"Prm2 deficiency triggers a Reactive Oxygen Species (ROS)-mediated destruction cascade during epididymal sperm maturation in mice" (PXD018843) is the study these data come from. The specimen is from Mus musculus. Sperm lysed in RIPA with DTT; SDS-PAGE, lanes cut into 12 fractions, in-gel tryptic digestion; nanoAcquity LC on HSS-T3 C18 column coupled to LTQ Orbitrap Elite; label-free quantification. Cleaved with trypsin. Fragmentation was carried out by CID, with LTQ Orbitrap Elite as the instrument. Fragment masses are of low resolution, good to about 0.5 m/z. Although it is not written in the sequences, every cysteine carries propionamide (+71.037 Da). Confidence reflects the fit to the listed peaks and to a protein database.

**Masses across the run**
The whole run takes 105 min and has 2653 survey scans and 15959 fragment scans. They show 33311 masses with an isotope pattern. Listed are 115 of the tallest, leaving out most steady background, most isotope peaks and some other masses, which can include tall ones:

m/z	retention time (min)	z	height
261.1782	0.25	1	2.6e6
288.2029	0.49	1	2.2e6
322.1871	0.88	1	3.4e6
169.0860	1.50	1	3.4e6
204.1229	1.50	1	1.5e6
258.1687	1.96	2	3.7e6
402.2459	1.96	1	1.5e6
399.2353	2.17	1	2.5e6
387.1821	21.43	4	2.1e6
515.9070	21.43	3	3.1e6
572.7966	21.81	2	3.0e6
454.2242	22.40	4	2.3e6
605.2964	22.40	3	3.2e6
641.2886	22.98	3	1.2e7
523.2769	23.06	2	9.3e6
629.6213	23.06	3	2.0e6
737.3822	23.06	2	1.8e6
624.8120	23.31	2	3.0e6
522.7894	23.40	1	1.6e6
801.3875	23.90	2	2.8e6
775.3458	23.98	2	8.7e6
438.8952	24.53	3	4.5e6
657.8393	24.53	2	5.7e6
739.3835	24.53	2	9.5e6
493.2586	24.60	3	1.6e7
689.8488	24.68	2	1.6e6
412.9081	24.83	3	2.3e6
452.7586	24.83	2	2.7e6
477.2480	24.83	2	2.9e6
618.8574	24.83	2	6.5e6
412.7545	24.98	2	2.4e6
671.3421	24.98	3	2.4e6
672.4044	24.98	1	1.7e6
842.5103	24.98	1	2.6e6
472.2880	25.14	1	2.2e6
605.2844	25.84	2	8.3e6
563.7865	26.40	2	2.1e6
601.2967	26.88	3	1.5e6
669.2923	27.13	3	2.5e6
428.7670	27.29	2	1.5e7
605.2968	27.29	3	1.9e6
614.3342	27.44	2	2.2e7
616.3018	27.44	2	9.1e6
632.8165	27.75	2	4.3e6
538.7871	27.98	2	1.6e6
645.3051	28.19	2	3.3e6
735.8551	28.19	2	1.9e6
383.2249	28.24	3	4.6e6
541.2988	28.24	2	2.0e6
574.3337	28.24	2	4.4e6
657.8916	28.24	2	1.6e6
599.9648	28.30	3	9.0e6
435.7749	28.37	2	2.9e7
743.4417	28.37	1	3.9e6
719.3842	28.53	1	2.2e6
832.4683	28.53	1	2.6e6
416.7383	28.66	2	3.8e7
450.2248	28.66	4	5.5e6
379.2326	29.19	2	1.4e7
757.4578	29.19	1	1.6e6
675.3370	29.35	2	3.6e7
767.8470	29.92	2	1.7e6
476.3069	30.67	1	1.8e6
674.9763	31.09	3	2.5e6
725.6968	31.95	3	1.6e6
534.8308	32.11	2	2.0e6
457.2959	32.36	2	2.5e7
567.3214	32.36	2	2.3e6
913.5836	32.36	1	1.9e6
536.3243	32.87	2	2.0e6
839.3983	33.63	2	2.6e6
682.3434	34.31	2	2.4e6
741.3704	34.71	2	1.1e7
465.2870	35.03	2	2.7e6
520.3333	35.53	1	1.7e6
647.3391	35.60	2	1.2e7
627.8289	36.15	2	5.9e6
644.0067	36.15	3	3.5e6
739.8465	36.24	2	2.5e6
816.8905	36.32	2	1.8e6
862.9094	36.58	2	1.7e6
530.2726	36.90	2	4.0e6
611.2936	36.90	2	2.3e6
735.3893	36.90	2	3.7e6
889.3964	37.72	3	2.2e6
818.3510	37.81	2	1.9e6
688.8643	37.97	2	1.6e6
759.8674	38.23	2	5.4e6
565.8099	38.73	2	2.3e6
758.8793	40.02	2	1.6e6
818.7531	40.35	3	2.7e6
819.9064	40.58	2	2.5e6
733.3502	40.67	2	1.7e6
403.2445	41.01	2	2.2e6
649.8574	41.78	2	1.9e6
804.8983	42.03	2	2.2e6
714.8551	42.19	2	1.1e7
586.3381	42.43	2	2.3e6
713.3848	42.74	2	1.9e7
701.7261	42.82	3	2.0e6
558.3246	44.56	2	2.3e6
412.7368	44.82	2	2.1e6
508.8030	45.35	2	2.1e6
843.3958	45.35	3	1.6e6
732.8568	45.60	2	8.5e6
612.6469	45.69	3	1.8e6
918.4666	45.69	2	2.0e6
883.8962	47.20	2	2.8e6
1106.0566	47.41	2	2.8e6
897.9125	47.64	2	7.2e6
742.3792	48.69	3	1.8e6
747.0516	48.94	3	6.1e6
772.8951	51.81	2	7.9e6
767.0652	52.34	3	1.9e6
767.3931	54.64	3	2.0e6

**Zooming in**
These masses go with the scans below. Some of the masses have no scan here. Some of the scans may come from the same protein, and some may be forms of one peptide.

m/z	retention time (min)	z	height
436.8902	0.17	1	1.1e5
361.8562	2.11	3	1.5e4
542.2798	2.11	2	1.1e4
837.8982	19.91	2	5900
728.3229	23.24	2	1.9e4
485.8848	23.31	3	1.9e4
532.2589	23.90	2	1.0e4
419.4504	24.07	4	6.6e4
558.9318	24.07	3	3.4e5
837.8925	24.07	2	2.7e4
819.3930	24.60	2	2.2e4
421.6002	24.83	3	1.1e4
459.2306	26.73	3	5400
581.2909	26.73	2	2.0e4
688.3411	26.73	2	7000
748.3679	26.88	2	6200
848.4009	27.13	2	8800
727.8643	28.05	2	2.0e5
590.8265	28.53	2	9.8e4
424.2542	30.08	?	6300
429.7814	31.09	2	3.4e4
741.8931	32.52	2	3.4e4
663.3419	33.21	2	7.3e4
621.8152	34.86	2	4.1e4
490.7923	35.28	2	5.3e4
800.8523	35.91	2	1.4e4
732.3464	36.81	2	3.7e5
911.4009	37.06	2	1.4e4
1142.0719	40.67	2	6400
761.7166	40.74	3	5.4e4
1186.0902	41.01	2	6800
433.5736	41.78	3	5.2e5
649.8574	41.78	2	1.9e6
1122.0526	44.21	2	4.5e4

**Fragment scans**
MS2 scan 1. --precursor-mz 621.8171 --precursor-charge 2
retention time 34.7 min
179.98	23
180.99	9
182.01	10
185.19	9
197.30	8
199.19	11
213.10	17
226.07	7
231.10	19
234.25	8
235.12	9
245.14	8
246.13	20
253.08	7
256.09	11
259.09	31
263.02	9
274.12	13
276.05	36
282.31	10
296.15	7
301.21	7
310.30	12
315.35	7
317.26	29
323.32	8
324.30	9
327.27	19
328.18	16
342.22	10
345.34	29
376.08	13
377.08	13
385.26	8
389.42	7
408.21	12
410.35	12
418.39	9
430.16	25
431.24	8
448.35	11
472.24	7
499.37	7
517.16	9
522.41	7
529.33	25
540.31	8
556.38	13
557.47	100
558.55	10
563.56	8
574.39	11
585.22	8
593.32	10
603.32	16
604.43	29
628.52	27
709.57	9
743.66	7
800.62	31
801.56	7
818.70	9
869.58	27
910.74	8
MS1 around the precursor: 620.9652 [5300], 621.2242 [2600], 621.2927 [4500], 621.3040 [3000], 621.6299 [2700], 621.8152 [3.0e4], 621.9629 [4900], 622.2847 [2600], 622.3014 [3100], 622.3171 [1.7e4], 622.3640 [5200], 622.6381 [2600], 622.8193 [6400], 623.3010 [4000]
Candidates: {"KFS(+79.97)GDVVLAAR": "98%"}
From: Carbonyl reductase [NADPH] 1 (Cbr1, P48758)
Matched peaks:
246.13,y2
259.09,b5-H3PO4^2 or b2-NH3
276.05,b2
317.26,y3
345.34,b3-H3PO4
430.16,y4
431.24,y4 isotope
472.24,a4
499.37,b9^2
517.16,b5-H3PO4
529.33,y5
557.47,y10^2
628.52,y6
800.62,y8
801.56,y8 isotope
869.58,y9-H3PO4

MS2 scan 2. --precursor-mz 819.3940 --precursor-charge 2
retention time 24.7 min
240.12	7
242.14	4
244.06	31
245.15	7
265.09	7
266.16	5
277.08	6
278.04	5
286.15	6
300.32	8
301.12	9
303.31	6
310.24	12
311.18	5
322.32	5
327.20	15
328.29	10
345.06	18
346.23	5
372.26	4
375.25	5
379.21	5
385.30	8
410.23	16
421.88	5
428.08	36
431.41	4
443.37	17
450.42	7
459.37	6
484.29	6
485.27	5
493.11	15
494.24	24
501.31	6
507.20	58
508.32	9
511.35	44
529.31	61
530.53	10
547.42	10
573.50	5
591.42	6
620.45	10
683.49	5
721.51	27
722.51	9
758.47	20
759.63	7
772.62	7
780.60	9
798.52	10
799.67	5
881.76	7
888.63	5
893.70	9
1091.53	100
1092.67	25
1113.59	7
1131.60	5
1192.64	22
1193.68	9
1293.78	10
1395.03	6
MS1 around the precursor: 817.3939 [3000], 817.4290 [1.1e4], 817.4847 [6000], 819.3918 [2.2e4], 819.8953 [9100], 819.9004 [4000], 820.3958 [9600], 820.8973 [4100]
Candidates: {"DQTTTPTATTIGM(+15.99)QR": "99%"}
From: Protein MENT (Ment, Q569E4)
Matched peaks:
244.06,b2
286.15,y2-NH3
303.31,y2
327.20,b3-H2O
345.06,b3
428.08,b4-H2O
450.42,y3
507.20,y4
508.32,y4 isotope
529.31,b5-H2O
547.42,b5
620.45,y5
721.51,y6
722.51,y6 isotope
798.52,b8-H2O
799.67,b8-H2O isotope
893.70,y8
1091.53,y10
1092.67,y10 isotope
1113.59,b11-H2O
1131.60,b11
1192.64,y11
1193.68,y11 isotope
1293.78,y12

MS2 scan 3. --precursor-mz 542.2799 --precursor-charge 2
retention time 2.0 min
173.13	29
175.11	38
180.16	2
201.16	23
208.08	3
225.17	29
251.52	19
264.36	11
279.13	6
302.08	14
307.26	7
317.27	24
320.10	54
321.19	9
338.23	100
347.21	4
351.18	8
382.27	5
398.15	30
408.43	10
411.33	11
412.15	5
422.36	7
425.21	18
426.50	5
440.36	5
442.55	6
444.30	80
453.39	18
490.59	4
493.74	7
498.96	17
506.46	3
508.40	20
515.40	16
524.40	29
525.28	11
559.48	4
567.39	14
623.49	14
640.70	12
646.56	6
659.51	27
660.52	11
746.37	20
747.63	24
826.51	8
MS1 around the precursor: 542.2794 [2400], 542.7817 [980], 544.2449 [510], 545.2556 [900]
Candidates: {"SLHSTNPTAR": "98%"}
From: Protein MENT (Ment, Q569E4)
Matched peaks:
173.13,a2
175.11,y1
201.16,b2
338.23,b3
347.21,y3
425.21,b4
444.30,y4
498.96,y9^2
659.51,y6
660.52,y6 isotope
746.37,y7

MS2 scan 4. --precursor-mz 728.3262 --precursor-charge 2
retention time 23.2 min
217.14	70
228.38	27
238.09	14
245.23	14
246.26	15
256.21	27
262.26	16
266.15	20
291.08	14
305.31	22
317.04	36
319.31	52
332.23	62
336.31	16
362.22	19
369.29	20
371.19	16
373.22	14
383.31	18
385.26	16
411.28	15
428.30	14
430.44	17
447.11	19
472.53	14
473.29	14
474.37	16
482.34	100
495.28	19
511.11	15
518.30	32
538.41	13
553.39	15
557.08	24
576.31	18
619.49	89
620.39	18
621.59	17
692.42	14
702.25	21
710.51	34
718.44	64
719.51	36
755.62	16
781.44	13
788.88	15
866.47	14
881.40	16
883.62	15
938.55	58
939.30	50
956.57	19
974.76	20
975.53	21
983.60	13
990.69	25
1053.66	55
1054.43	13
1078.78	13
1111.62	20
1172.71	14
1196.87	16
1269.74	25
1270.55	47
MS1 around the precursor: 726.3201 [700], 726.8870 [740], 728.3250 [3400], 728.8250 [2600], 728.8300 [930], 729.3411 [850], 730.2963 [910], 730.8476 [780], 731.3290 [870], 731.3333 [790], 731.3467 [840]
Candidates: {"SVSEDGYVHYGDK": "99%"}
From: Cilia- and flagella-associated protein 161 (Cfap161, Q6P8Y0)
Matched peaks:
245.23,y2-NH3
246.26,a3
256.21,b3-H2O
262.26,y2
319.31,y3
385.26,b4-H2O
482.34,y4
518.30,b5
619.49,y5
620.39,y5 isotope
718.44,y6
881.40,y7
938.55,y8
956.57,b9-H2O
1053.66,y9
1269.74,y11

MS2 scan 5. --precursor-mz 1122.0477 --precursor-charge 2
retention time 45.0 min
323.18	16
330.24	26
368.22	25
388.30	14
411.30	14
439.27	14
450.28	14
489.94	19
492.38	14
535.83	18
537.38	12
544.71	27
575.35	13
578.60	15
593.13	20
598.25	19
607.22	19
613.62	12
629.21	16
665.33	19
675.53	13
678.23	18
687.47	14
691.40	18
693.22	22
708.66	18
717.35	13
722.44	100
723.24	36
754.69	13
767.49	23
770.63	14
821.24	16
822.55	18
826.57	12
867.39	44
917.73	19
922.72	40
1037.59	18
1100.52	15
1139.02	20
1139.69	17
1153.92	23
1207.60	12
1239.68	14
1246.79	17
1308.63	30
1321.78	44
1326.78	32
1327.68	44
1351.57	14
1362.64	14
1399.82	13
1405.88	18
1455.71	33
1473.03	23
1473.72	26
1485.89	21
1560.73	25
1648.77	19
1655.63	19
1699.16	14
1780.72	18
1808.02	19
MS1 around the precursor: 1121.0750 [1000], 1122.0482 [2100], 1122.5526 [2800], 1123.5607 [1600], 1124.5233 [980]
Candidates: {"TTNGPVSLFSTTN(+0.98)TVGSSGTTGR": "90%"}
From: Protein MENT (Ment, Q569E4)
Matched peaks:
578.60,y6
665.33,y7
722.44,y8
723.24,y8 isotope
770.63,b8
917.73,b9
922.72,y10
1037.59,y11
1239.68,y13
1321.78,b13
1326.78,y14
1405.88,b14-NH3
1473.72,y15
1648.77,b17-NH3

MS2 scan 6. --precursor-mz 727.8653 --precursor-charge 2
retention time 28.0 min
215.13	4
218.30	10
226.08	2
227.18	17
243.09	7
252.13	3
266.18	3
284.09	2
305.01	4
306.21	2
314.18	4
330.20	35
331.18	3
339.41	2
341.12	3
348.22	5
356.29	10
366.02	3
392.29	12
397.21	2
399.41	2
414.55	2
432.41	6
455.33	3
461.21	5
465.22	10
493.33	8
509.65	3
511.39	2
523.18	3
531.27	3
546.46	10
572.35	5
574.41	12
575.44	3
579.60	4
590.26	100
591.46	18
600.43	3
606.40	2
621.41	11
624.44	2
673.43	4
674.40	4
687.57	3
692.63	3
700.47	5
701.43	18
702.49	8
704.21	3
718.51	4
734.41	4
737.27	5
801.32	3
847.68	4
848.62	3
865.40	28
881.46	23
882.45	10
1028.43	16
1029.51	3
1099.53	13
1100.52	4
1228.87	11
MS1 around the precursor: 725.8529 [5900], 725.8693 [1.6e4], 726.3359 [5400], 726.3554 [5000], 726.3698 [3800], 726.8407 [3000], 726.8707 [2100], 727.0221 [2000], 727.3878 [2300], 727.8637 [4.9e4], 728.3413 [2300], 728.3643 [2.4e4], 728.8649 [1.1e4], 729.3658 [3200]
Candidates: {"LLEAM(+15.99)YQPTSSAK": "99%"}
From: Testis-specific serine/threonine-protein kinase 4 (Tssk4, Q9D411)
Matched peaks:
218.30,y2
227.18,b2
356.29,b3
392.29,y4
493.33,y5
546.46,a5
572.35,y6-H2O
574.41,b5
575.44,b5 isotope
590.26,y6
700.47,y7-H2O
701.43,y7-NH3
702.49,y7-NH3 isotope
718.51,y7
737.27,b6
865.40,b7
881.46,y8
882.45,y8 isotope
1028.43,y9
1029.51,y9 isotope
1099.53,y10
1100.52,y10 isotope

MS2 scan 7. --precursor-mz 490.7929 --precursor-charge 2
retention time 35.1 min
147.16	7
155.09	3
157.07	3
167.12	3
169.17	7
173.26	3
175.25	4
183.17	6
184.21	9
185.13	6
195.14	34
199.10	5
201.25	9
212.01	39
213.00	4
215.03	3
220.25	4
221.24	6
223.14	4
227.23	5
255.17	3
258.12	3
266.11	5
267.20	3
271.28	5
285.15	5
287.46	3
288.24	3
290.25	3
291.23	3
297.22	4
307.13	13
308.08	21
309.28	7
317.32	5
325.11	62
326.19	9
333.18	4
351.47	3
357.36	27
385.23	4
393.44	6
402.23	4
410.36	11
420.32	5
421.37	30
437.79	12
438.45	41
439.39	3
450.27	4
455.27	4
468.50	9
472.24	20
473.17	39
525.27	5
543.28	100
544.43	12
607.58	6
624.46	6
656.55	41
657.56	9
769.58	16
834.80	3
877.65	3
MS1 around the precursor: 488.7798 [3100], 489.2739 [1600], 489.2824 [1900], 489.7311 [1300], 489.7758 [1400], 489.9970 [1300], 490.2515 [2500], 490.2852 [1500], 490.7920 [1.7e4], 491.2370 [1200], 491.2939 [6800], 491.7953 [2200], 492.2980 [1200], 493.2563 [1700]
Candidates: {"NPLLGEPLK": "98%"}
From: Uncharacterized protein C1orf185 homolog (Q9CPZ3)
Matched peaks:
147.16,y1
184.21,a2
195.14,b2-NH3
212.01,b2
297.22,a3
307.13,b3-H2O
308.08,b3-NH3
325.11,b3
357.36,y3
410.36,a4
420.32,b4-H2O
421.37,b4-NH3
438.45,b4
439.39,b4 isotope
525.27,y5-H2O
543.28,y5
544.43,y5 isotope
624.46,b6
656.55,y6
657.56,y6 isotope
769.58,y7

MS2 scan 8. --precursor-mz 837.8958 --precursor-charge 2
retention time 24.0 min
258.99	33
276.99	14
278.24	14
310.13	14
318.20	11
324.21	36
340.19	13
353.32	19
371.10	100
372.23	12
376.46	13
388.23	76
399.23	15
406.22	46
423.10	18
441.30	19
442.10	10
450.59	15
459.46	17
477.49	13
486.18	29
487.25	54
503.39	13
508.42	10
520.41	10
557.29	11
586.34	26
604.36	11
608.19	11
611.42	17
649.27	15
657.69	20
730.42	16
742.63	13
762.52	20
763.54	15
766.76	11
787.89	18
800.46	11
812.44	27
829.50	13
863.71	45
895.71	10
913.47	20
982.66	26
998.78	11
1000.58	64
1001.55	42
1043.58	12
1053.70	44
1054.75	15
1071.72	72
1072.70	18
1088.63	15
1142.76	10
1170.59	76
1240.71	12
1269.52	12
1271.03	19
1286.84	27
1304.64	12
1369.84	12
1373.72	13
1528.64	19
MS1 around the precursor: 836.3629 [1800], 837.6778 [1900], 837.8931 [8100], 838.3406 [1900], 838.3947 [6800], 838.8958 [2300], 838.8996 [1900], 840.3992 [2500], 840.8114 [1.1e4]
Candidates: {"EM(+15.99)EVVAHTYLDSHK": "99%"}
From: Cilia- and flagella-associated protein 161 (Cfap161, Q6P8Y0)
Matched peaks:
258.99,b2-H2O
276.99,b2
353.32,y3-H2O
371.10,y3
372.23,y3 isotope
388.23,b3-H2O
406.22,b3
486.18,y4
487.25,b4-H2O
586.34,b5-H2O
604.36,b5
762.52,y6
812.44,b7
863.71,y7
913.47,b8
1000.58,y8
1001.55,y8 isotope
1071.72,y9
1072.70,y9 isotope
1170.59,y10
1269.52,y11
1304.64,b11
1373.72,b12-H2O
1528.64,b13

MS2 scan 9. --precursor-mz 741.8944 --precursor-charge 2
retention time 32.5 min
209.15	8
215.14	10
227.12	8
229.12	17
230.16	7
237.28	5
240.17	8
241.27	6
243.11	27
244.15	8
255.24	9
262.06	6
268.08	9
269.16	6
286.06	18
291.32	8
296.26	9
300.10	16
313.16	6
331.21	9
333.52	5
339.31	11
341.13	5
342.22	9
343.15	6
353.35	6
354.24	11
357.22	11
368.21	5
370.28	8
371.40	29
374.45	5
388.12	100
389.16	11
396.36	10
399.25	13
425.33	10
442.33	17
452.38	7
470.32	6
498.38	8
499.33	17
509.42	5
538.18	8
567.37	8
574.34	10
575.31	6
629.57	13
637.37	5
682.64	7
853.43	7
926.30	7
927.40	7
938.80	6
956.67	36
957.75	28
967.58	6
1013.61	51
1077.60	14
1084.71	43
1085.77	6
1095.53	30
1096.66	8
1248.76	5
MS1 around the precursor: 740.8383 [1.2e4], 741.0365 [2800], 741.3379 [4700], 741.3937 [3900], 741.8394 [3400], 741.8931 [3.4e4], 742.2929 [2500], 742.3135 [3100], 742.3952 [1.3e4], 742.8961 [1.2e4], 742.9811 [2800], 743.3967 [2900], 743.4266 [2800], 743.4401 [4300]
Candidates: {"IEGVAGPETLQPSGK": "99%"}
From: Spermatogenesis associated 31 subfamily D, member 1D (Spata31d1d, E9Q5W2)
Matched peaks:
215.14,a2
243.11,b2
291.32,y3
300.10,b3
370.28,y4-H2O
371.40,a4 or y4-NH3
388.12,y4
389.16,y4 isotope
399.25,b4
442.33,a5
452.38,b5-H2O
470.32,b5
499.33,a6 or y5-NH3
509.42,b6-H2O
629.57,y6
956.67,y9
957.75,y9 isotope
967.58,b10
1013.61,y10
1077.60,b11-H2O
1084.71,y11
1085.77,y11 isotope
1095.53,b11
1096.66,b11 isotope

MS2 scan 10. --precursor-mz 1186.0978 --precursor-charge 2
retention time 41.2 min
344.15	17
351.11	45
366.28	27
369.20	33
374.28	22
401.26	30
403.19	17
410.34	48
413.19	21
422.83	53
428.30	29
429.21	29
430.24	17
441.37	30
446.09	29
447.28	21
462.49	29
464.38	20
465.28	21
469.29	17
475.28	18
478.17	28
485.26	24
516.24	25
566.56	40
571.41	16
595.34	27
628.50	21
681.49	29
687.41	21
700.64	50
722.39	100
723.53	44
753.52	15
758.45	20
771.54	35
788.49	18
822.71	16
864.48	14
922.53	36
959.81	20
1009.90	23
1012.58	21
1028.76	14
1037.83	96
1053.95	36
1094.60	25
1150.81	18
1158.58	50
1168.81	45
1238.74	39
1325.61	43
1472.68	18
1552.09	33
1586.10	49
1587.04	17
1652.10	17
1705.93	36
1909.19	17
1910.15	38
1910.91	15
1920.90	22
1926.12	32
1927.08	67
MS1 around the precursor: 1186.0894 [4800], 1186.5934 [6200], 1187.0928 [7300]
Candidates: {"KTTN(+0.98)GPVSLFSTTNTVGSSGTTGR": "70%", "KTTNGPVSLFSTTNTVGSSGTTGR as its M+1 isotope": "20%"}
Either deamidation, or the instrument picked a heavier isotope.
From: Protein MENT (Ment, Q569E4)
Matched peaks (best match):
428.30,b4-H2O
429.21,b4-NH3
446.09,b4
475.28,a5
485.26,b5-H2O
681.49,b7-H2O
722.39,y8
723.53,y8 isotope
758.45,a8
922.53,y10
1028.76,b10-H2O
1238.74,y13
1325.61,y14
1472.68,y15
1586.10,y16
1587.04,y16 isotope
1920.90,b20-NH3
1926.12,y20

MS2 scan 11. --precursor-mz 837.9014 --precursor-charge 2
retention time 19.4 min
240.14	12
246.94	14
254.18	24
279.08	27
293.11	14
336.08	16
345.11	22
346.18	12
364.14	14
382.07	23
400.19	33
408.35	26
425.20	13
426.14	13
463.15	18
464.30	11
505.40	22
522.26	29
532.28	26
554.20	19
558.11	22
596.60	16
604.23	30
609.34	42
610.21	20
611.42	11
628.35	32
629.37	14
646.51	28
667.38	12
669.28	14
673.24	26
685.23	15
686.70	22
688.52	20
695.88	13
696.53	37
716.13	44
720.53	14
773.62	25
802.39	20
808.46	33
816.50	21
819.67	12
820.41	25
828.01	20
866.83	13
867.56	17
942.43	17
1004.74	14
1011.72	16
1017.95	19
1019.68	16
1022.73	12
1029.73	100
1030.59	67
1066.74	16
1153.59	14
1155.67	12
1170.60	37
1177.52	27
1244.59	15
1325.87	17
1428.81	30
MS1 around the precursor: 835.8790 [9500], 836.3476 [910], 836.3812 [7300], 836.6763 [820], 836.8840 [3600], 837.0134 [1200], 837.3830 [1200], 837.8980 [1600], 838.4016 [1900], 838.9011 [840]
Candidates: {"M(+15.99)VPSSQPVHSSPSYR": "99%"}
From: Testis-specific serine/threonine-protein kinase 4 (Tssk4, Q9D411)
Matched peaks:
408.35,y3-NH3 or y7-H2O^2
425.20,y3
505.40,y4-NH3
522.26,y4
609.34,y5
610.21,y5 isotope
628.35,b6-H2O
646.51,b6
696.53,y6
816.50,y7-NH3
1011.72,y9-H2O
1029.73,y9
1030.59,y9 isotope
1066.74,b10
1153.59,b11
1244.59,y11
1428.81,y13

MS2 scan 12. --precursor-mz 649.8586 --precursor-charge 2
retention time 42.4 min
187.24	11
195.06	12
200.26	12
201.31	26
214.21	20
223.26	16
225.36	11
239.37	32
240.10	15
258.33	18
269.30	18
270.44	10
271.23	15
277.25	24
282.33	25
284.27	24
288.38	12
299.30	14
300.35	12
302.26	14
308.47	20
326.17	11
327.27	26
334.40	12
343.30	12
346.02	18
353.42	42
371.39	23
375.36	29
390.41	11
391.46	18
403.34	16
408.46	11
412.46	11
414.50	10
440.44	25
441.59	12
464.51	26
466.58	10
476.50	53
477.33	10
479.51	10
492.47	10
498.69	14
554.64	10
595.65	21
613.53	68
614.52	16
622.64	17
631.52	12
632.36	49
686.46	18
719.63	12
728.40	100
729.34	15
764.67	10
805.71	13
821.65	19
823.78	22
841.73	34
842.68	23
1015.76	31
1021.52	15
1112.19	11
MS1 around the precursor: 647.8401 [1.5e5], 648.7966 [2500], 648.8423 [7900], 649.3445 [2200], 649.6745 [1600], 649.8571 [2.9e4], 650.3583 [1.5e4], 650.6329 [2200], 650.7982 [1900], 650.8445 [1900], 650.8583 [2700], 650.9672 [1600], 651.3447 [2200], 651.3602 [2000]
Candidates: {"GLLSSLDHTSIR": "99%"}
From: Cytochrome c1, heme protein, mitochondrial (Cyc1, Q9D0M3)
Matched peaks:
284.27,b3
288.38,y2
353.42,b4-H2O
371.39,b4
375.36,y3
440.44,b5-H2O
476.50,y4
477.33,y4 isotope
613.53,y5
614.52,y5 isotope
686.46,b7
728.40,y6
729.34,y6 isotope
841.73,y7
842.68,y7 isotope
1015.76,y9

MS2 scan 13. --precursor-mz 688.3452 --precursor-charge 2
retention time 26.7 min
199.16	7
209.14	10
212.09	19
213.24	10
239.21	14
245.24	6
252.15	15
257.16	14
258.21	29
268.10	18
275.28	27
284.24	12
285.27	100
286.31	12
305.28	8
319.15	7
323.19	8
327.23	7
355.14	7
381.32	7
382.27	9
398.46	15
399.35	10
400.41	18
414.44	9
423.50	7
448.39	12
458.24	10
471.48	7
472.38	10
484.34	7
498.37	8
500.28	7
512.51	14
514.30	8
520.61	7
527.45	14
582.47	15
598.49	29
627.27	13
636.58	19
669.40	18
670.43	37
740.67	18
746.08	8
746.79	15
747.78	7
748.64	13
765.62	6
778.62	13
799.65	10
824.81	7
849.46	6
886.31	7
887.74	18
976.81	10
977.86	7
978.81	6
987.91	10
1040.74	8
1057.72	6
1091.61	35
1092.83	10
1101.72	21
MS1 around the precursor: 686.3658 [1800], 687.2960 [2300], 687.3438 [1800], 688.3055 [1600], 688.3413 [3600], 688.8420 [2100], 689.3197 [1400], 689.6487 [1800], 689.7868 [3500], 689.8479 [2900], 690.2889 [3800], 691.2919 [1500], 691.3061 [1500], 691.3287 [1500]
Candidates: {"FHNQAAAFVDQK": "99%"}
From: Spermatogenesis associated 31 subfamily D, member 1D (Spata31d1d, E9Q5W2)
Matched peaks:
257.16,a2 or y2-H2O
275.28,y2
285.27,b2
381.32,b3-H2O
382.27,b3-NH3
471.48,y4-H2O
472.38,y4-NH3
527.45,b4
598.49,b5
636.58,y5
669.40,b6
740.67,b7
778.62,y7
849.46,y8
887.74,b8
1091.61,y10
1101.72,b10

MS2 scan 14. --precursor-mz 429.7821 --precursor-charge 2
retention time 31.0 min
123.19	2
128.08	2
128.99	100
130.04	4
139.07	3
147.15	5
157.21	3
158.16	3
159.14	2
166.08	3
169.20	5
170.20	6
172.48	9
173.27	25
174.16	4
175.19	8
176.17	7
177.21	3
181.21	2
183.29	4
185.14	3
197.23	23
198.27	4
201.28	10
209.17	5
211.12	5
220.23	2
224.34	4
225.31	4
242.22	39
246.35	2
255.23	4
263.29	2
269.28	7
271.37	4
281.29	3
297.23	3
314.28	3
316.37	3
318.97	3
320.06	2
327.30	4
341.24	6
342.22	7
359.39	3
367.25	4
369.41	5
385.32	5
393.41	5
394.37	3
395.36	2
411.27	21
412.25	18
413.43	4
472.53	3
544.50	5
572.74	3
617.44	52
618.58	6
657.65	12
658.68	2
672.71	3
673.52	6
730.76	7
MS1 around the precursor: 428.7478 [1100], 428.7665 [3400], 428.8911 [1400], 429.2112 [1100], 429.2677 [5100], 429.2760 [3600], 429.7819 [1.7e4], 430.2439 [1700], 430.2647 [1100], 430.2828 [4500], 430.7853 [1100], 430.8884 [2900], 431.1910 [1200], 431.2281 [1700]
Candidates: {"KIPVVFR": "40%", "other": "60%"}
From: S-formylglutathione hydrolase (Esd, Q9R0P3), if the peptide is right
Matched peaks:
158.16,y1-NH3
175.19,y1
242.22,b2
617.44,y5
618.58,y5 isotope

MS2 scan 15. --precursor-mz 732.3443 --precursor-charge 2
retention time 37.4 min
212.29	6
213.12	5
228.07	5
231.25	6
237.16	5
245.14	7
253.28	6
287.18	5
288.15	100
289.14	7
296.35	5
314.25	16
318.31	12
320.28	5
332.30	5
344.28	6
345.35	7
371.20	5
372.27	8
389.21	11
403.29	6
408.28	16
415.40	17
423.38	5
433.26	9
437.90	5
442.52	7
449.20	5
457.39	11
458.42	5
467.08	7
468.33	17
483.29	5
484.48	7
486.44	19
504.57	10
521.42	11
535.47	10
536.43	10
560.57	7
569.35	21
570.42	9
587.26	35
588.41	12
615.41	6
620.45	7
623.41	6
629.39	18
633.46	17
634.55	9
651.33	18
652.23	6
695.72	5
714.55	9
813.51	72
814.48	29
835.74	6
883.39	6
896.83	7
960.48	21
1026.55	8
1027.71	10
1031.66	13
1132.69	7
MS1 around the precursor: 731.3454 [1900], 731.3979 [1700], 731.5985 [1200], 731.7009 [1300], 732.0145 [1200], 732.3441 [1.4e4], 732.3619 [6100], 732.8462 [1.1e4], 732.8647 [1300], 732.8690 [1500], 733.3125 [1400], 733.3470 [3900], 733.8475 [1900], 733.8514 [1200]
Candidates: {"PSFTAM(+15.99)PSPEDLR": "99%"}
From: Protein MENT (Ment, Q569E4)
Matched peaks:
288.15,y2
314.25,b3-H2O
332.30,b3
403.29,y3
415.40,b4-H2O
433.26,b4
623.41,a6
629.39,y5
651.33,b6
652.23,b6 isotope
813.51,y7
814.48,y7 isotope
960.48,y8
1031.66,y9
1132.69,y10

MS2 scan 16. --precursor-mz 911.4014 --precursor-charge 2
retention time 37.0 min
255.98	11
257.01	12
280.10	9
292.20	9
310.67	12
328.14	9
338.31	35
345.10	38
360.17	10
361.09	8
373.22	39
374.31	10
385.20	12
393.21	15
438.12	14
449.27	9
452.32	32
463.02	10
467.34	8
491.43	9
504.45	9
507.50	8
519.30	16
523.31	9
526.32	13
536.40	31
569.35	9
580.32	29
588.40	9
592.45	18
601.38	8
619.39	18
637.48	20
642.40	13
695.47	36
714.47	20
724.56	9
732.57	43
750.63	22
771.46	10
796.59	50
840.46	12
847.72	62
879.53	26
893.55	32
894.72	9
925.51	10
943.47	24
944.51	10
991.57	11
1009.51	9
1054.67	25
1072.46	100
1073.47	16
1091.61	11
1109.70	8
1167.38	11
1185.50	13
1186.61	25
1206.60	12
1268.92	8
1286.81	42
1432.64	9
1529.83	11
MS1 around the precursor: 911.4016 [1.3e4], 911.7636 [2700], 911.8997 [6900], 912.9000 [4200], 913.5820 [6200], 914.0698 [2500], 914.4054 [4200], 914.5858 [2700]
Candidates: {"DTGVYTIEM(+15.99)TDQNYR": "99%"}
From: Cell adhesion molecule CEACAM2 (Ceacam2, Q925P2)
Matched peaks:
338.31,y2
373.22,b4
374.31,b4 isotope
452.32,y3
536.40,b5
580.32,y4
619.39,b6-H2O
637.48,b6
695.47,y5
732.57,b7-H2O
750.63,b7
796.59,y6
879.53,b8
925.51,y7-H2O
943.47,y7
944.51,y7 isotope
1072.46,y8
1073.47,y8 isotope
1109.70,b10-H2O
1185.50,y9
1286.81,y10
1432.64,y11-NH3

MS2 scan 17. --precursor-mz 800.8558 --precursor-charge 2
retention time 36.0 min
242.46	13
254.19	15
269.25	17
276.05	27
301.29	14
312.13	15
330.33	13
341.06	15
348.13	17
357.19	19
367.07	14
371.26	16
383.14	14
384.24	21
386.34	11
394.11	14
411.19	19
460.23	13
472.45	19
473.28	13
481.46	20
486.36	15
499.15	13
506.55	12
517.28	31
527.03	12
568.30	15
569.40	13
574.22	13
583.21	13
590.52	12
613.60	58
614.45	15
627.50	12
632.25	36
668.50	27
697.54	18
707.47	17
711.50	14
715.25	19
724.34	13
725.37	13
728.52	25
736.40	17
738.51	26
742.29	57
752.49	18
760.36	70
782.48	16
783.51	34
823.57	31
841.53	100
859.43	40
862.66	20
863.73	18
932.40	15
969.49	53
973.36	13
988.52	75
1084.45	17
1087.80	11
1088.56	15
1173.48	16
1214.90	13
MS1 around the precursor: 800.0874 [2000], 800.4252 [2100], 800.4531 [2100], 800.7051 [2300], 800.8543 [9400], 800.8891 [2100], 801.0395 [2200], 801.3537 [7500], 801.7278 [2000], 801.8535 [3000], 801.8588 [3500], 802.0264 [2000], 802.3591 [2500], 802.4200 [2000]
Candidates: {"ALAEEVEVQDGPNDD": "99%"}
From: Cytochrome c1, heme protein, mitochondrial (Cyc1, Q9D0M3)
Matched peaks:
460.23,y4
486.36,a5
517.28,y5
613.60,b6
614.45,b6 isotope
632.25,y6
724.34,b7-H2O
760.36,y7
823.57,b8-H2O
841.53,b8
859.43,y8
969.49,b9
988.52,y9
1084.45,b10

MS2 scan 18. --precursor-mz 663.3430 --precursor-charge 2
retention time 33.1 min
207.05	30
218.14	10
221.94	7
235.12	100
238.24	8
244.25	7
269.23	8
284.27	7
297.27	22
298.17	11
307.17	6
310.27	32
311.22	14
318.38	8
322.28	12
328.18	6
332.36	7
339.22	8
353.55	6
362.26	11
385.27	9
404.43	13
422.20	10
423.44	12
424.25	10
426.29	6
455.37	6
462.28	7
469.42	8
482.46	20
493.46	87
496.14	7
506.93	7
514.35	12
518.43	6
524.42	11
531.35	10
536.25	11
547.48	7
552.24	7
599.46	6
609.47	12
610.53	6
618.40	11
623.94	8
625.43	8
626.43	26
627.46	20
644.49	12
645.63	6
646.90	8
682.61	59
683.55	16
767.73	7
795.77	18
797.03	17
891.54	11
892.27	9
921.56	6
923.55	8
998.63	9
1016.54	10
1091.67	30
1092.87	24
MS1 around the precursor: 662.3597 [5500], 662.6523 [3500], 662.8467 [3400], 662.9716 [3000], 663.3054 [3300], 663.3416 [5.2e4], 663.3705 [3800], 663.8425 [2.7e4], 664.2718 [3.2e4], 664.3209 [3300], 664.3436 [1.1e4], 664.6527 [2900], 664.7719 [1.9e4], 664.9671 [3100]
Candidates: {"M(+15.99)SPAQLGTTIYK": "99%"}
From: Succinate--CoA ligase [ADP/GDP-forming] subunit alpha, mitochondrial (Suclg1, Q9WUM5)
Matched peaks:
207.05,a2
235.12,b2
310.27,y2
332.36,b3
385.27,b4-H2O
423.44,y3
514.35,b5-NH3
524.42,y4
531.35,b5
625.43,y5
626.43,b6-H2O
644.49,b6
645.63,b6 isotope
682.61,y6
795.77,y7
923.55,y8
998.63,b10-H2O
1016.54,b10
1091.67,y10
1092.87,y10 isotope

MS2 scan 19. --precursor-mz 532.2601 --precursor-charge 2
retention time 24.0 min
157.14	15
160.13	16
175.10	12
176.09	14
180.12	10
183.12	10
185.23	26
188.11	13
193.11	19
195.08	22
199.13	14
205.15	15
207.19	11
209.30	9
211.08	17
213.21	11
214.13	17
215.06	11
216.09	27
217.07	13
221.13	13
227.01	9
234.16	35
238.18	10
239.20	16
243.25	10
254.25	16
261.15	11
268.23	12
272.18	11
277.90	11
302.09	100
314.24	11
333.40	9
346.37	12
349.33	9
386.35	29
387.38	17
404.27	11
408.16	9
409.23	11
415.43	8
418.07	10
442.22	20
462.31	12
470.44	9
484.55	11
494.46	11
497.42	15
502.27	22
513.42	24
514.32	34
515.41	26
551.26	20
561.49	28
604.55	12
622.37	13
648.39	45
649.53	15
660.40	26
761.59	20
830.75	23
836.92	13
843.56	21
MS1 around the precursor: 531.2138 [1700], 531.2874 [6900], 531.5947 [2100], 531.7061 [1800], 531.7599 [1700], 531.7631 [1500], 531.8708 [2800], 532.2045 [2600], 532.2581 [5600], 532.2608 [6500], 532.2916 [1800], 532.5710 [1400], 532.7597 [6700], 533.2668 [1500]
Candidates: {"ALEQAM(+15.99)GINT": "98%"}
From: Cilia- and flagella-associated protein 161 (Cfap161, Q6P8Y0)
Matched peaks:
157.14,a2
185.23,b2
234.16,y2
314.24,b3
404.27,y4
442.22,b4
513.42,b5
551.26,y5
622.37,y6
660.40,b6

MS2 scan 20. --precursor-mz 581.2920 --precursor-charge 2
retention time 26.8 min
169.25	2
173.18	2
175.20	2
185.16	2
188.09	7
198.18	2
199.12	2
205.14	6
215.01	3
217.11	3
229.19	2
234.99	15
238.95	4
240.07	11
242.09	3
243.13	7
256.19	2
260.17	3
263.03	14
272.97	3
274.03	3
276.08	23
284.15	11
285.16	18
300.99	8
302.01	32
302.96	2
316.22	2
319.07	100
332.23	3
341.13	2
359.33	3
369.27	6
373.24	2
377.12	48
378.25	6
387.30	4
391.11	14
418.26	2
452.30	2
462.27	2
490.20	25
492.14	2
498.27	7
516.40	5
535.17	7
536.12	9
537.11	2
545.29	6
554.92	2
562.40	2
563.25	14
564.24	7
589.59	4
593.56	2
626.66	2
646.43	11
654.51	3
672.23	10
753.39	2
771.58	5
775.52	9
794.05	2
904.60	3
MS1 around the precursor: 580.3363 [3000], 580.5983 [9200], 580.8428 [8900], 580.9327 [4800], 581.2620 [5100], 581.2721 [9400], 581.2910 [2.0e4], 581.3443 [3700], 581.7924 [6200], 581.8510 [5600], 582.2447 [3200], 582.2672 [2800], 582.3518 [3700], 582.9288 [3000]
Candidates: {"GSLEEGVVDTR": "99%"}
From: Protein MENT (Ment, Q569E4)
Matched peaks:
240.07,b3-H2O
276.08,y2
391.11,y3
490.20,y4
498.27,b5-H2O
646.43,y6
672.23,b7
775.52,y7

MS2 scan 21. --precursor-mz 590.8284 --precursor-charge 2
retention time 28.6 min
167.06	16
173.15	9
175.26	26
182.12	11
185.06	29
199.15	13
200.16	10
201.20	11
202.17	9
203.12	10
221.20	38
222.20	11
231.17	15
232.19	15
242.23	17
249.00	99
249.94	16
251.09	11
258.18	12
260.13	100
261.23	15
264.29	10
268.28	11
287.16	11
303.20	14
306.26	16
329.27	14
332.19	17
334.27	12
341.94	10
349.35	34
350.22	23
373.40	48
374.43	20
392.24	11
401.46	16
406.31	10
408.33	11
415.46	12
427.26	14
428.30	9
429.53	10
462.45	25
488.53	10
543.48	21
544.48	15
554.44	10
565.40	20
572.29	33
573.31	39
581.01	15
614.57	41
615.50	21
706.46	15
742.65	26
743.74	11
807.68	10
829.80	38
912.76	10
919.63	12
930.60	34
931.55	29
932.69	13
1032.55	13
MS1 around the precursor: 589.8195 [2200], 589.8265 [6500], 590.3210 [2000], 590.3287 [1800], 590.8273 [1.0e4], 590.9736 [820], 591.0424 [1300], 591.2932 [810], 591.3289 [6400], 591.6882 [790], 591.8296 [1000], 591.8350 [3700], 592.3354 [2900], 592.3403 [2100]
Candidates: {"M(+15.99)TTSQAGLILK as its M+2 isotope": "99%"}
From: Cell adhesion molecule CEACAM2 (Ceacam2, Q925P2)
Matched peaks:
221.20,a2
231.17,b2-H2O
242.23,y2-H2O
249.00,b2
260.13,y2
332.19,b3-H2O
373.40,y3
415.46,y8^2
543.48,y5
565.40,b5
581.01,p-H2O^2
614.57,y6
615.50,y6 isotope
742.65,y7
743.74,y7 isotope
829.80,y8
919.63,b9
930.60,y9
1032.55,b10

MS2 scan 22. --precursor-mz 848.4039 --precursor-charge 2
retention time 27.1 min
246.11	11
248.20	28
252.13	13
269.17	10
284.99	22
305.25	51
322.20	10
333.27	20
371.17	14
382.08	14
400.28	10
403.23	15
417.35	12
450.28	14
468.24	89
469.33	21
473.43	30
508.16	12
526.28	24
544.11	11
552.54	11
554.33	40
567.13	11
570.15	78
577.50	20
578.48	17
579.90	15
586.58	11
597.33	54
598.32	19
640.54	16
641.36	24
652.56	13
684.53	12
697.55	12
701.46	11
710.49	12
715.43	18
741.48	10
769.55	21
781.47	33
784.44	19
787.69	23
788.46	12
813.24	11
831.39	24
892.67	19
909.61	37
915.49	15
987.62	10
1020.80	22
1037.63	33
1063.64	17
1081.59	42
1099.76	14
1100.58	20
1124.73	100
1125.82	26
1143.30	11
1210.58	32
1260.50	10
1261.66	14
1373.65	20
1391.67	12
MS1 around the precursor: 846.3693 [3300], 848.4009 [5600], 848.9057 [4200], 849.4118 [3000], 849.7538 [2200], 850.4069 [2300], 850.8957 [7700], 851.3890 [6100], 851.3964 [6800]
Candidates: {"Q(+0.98)GTFHSQQALEYGTK": "80%", "other": "20%"}
From: Succinate--CoA ligase [ADP/GDP-forming] subunit alpha, mitochondrial (Suclg1, Q9WUM5), if the peptide is right
Matched peaks:
248.20,y2
305.25,y3
450.28,y4-H2O
468.24,y4
469.33,y4 isotope
554.33,b5-H2O
597.33,y5
598.32,y5 isotope
641.36,b6-H2O
710.49,y6
781.47,y7
909.61,y8
915.49,b8
1037.63,y9
1081.59,b10-H2O
1124.73,y10
1125.82,y10 isotope
1210.58,b11-H2O
1261.66,y11
1373.65,b12-H2O
1391.67,b12

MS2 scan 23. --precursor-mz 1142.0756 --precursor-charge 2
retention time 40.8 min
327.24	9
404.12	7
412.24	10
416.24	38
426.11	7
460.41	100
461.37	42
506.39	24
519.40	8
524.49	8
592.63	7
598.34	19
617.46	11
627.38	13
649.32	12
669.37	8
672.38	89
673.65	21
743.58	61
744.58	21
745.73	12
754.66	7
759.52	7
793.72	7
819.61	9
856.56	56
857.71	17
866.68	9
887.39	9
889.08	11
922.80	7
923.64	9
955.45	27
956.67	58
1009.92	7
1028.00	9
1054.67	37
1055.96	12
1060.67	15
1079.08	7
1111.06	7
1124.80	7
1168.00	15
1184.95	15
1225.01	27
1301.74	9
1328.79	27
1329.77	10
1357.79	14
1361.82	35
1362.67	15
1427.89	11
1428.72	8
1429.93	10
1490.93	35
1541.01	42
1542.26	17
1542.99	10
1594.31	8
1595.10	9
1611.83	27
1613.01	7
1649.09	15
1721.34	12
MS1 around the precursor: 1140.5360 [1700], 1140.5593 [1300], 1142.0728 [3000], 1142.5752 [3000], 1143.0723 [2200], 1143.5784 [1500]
Candidates: {"SGYQQAASEHGLVVIAPDTSPR": "99%"}
From: S-formylglutathione hydrolase (Esd, Q9R0P3)
Matched peaks:
460.41,y4
461.37,y4 isotope
617.46,b6-H2O
672.38,y6
743.58,y7
744.58,y7 isotope
793.72,b8
856.56,y8
857.71,y8 isotope
955.45,y9
1054.67,y10
1168.00,y11
1225.01,y12
1328.79,b13
1329.77,b13 isotope
1361.82,y13
1362.67,y13 isotope
1427.89,b14
1428.72,b14 isotope
1490.93,y14
1541.01,b15
1611.83,b16
1613.01,b16 isotope
1649.09,y16

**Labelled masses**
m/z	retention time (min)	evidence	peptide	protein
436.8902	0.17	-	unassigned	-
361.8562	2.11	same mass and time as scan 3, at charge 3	SLHSTNPTAR	Ment
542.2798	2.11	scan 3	SLHSTNPTAR	Ment
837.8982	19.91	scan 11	M(+15.99)VPSSQPVHSSPSYR	Tssk4
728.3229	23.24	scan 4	SVSEDGYVHYGDK	Cfap161
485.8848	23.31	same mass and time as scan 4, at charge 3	SVSEDGYVHYGDK	Cfap161
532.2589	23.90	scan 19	ALEQAM(+15.99)GINT	Cfap161
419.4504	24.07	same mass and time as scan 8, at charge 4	EM(+15.99)EVVAHTYLDSHK	Cfap161
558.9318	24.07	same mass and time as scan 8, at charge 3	EM(+15.99)EVVAHTYLDSHK	Cfap161
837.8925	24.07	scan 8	EM(+15.99)EVVAHTYLDSHK	Cfap161
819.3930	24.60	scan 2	DQTTTPTATTIGM(+15.99)QR	Ment
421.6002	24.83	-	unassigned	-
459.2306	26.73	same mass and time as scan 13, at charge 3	FHNQAAAFVDQK	Spata31d1d
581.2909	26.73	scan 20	GSLEEGVVDTR	Ment
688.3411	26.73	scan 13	FHNQAAAFVDQK	Spata31d1d
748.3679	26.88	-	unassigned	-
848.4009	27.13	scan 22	Q(+0.98)GTFHSQQALEYGTK (uncertain)	Suclg1, if the peptide is right
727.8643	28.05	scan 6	LLEAM(+15.99)YQPTSSAK	Tssk4
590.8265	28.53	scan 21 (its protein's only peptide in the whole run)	M(+15.99)TTSQAGLILK as its M+2 isotope	Ceacam2 (rests on one peptide)
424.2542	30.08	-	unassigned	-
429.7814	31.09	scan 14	KIPVVFR (only a guess)	Esd, if the peptide is right
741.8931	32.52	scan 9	IEGVAGPETLQPSGK	Spata31d1d
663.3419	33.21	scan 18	M(+15.99)SPAQLGTTIYK	Suclg1
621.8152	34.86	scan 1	KFS(+79.97)GDVVLAAR	Cbr1
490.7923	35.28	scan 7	NPLLGEPLK	Uncharacterized protein C1orf185 homolog (Q9CPZ3)
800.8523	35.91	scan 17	ALAEEVEVQDGPNDD	Cyc1
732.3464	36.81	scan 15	PSFTAM(+15.99)PSPEDLR	Ment
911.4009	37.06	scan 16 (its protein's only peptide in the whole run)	DTGVYTIEM(+15.99)TDQNYR	Ceacam2 (rests on one peptide)
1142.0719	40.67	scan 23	SGYQQAASEHGLVVIAPDTSPR	Esd
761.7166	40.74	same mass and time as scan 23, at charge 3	SGYQQAASEHGLVVIAPDTSPR	Esd
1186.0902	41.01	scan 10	KTTN(+0.98)GPVSLFSTTNTVGSSGTTGR (uncertain)	Ment
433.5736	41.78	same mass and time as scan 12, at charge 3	GLLSSLDHTSIR	Cyc1
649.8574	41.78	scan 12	GLLSSLDHTSIR	Cyc1
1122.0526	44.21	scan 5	TTNGPVSLFSTTN(+0.98)TVGSSGTTGR	Ment

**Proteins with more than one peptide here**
- Scans 2, 3, 5, 10, 15 and 20: 6 peptides of Protein MENT (Ment, Q569E4). These scans cover residues 25-39, 50-59, 113-147 and 197-209 of its 350 residues.
- Scans 4, 8 and 19: 3 peptides of Cilia- and flagella-associated protein 161 (Cfap161, Q6P8Y0). These scans cover residues 57-69, 246-259 and 294-303 of its 303 residues.
- Scans 6 and 11: 2 peptides of Testis-specific serine/threonine-protein kinase 4 (Tssk4, Q9D411). These scans cover residues 172-186 and 307-319 of its 328 residues.
- Scans 9 and 13: 2 peptides of Spermatogenesis associated 31 subfamily D, member 1D (Spata31d1d, E9Q5W2). These scans cover residues 986-1000 and 1157-1168 of its 1247 residues.
- Scans 12 and 17: 2 peptides of Cytochrome c1, heme protein, mitochondrial (Cyc1, Q9D0M3). These scans cover residues 100-111 and 147-161 of its 325 residues.
- Scans 16 and 21: 2 peptides of Cell adhesion molecule CEACAM2 (Ceacam2, Q925P2). These scans cover residues 116-130 and 370-380 of its 520 residues.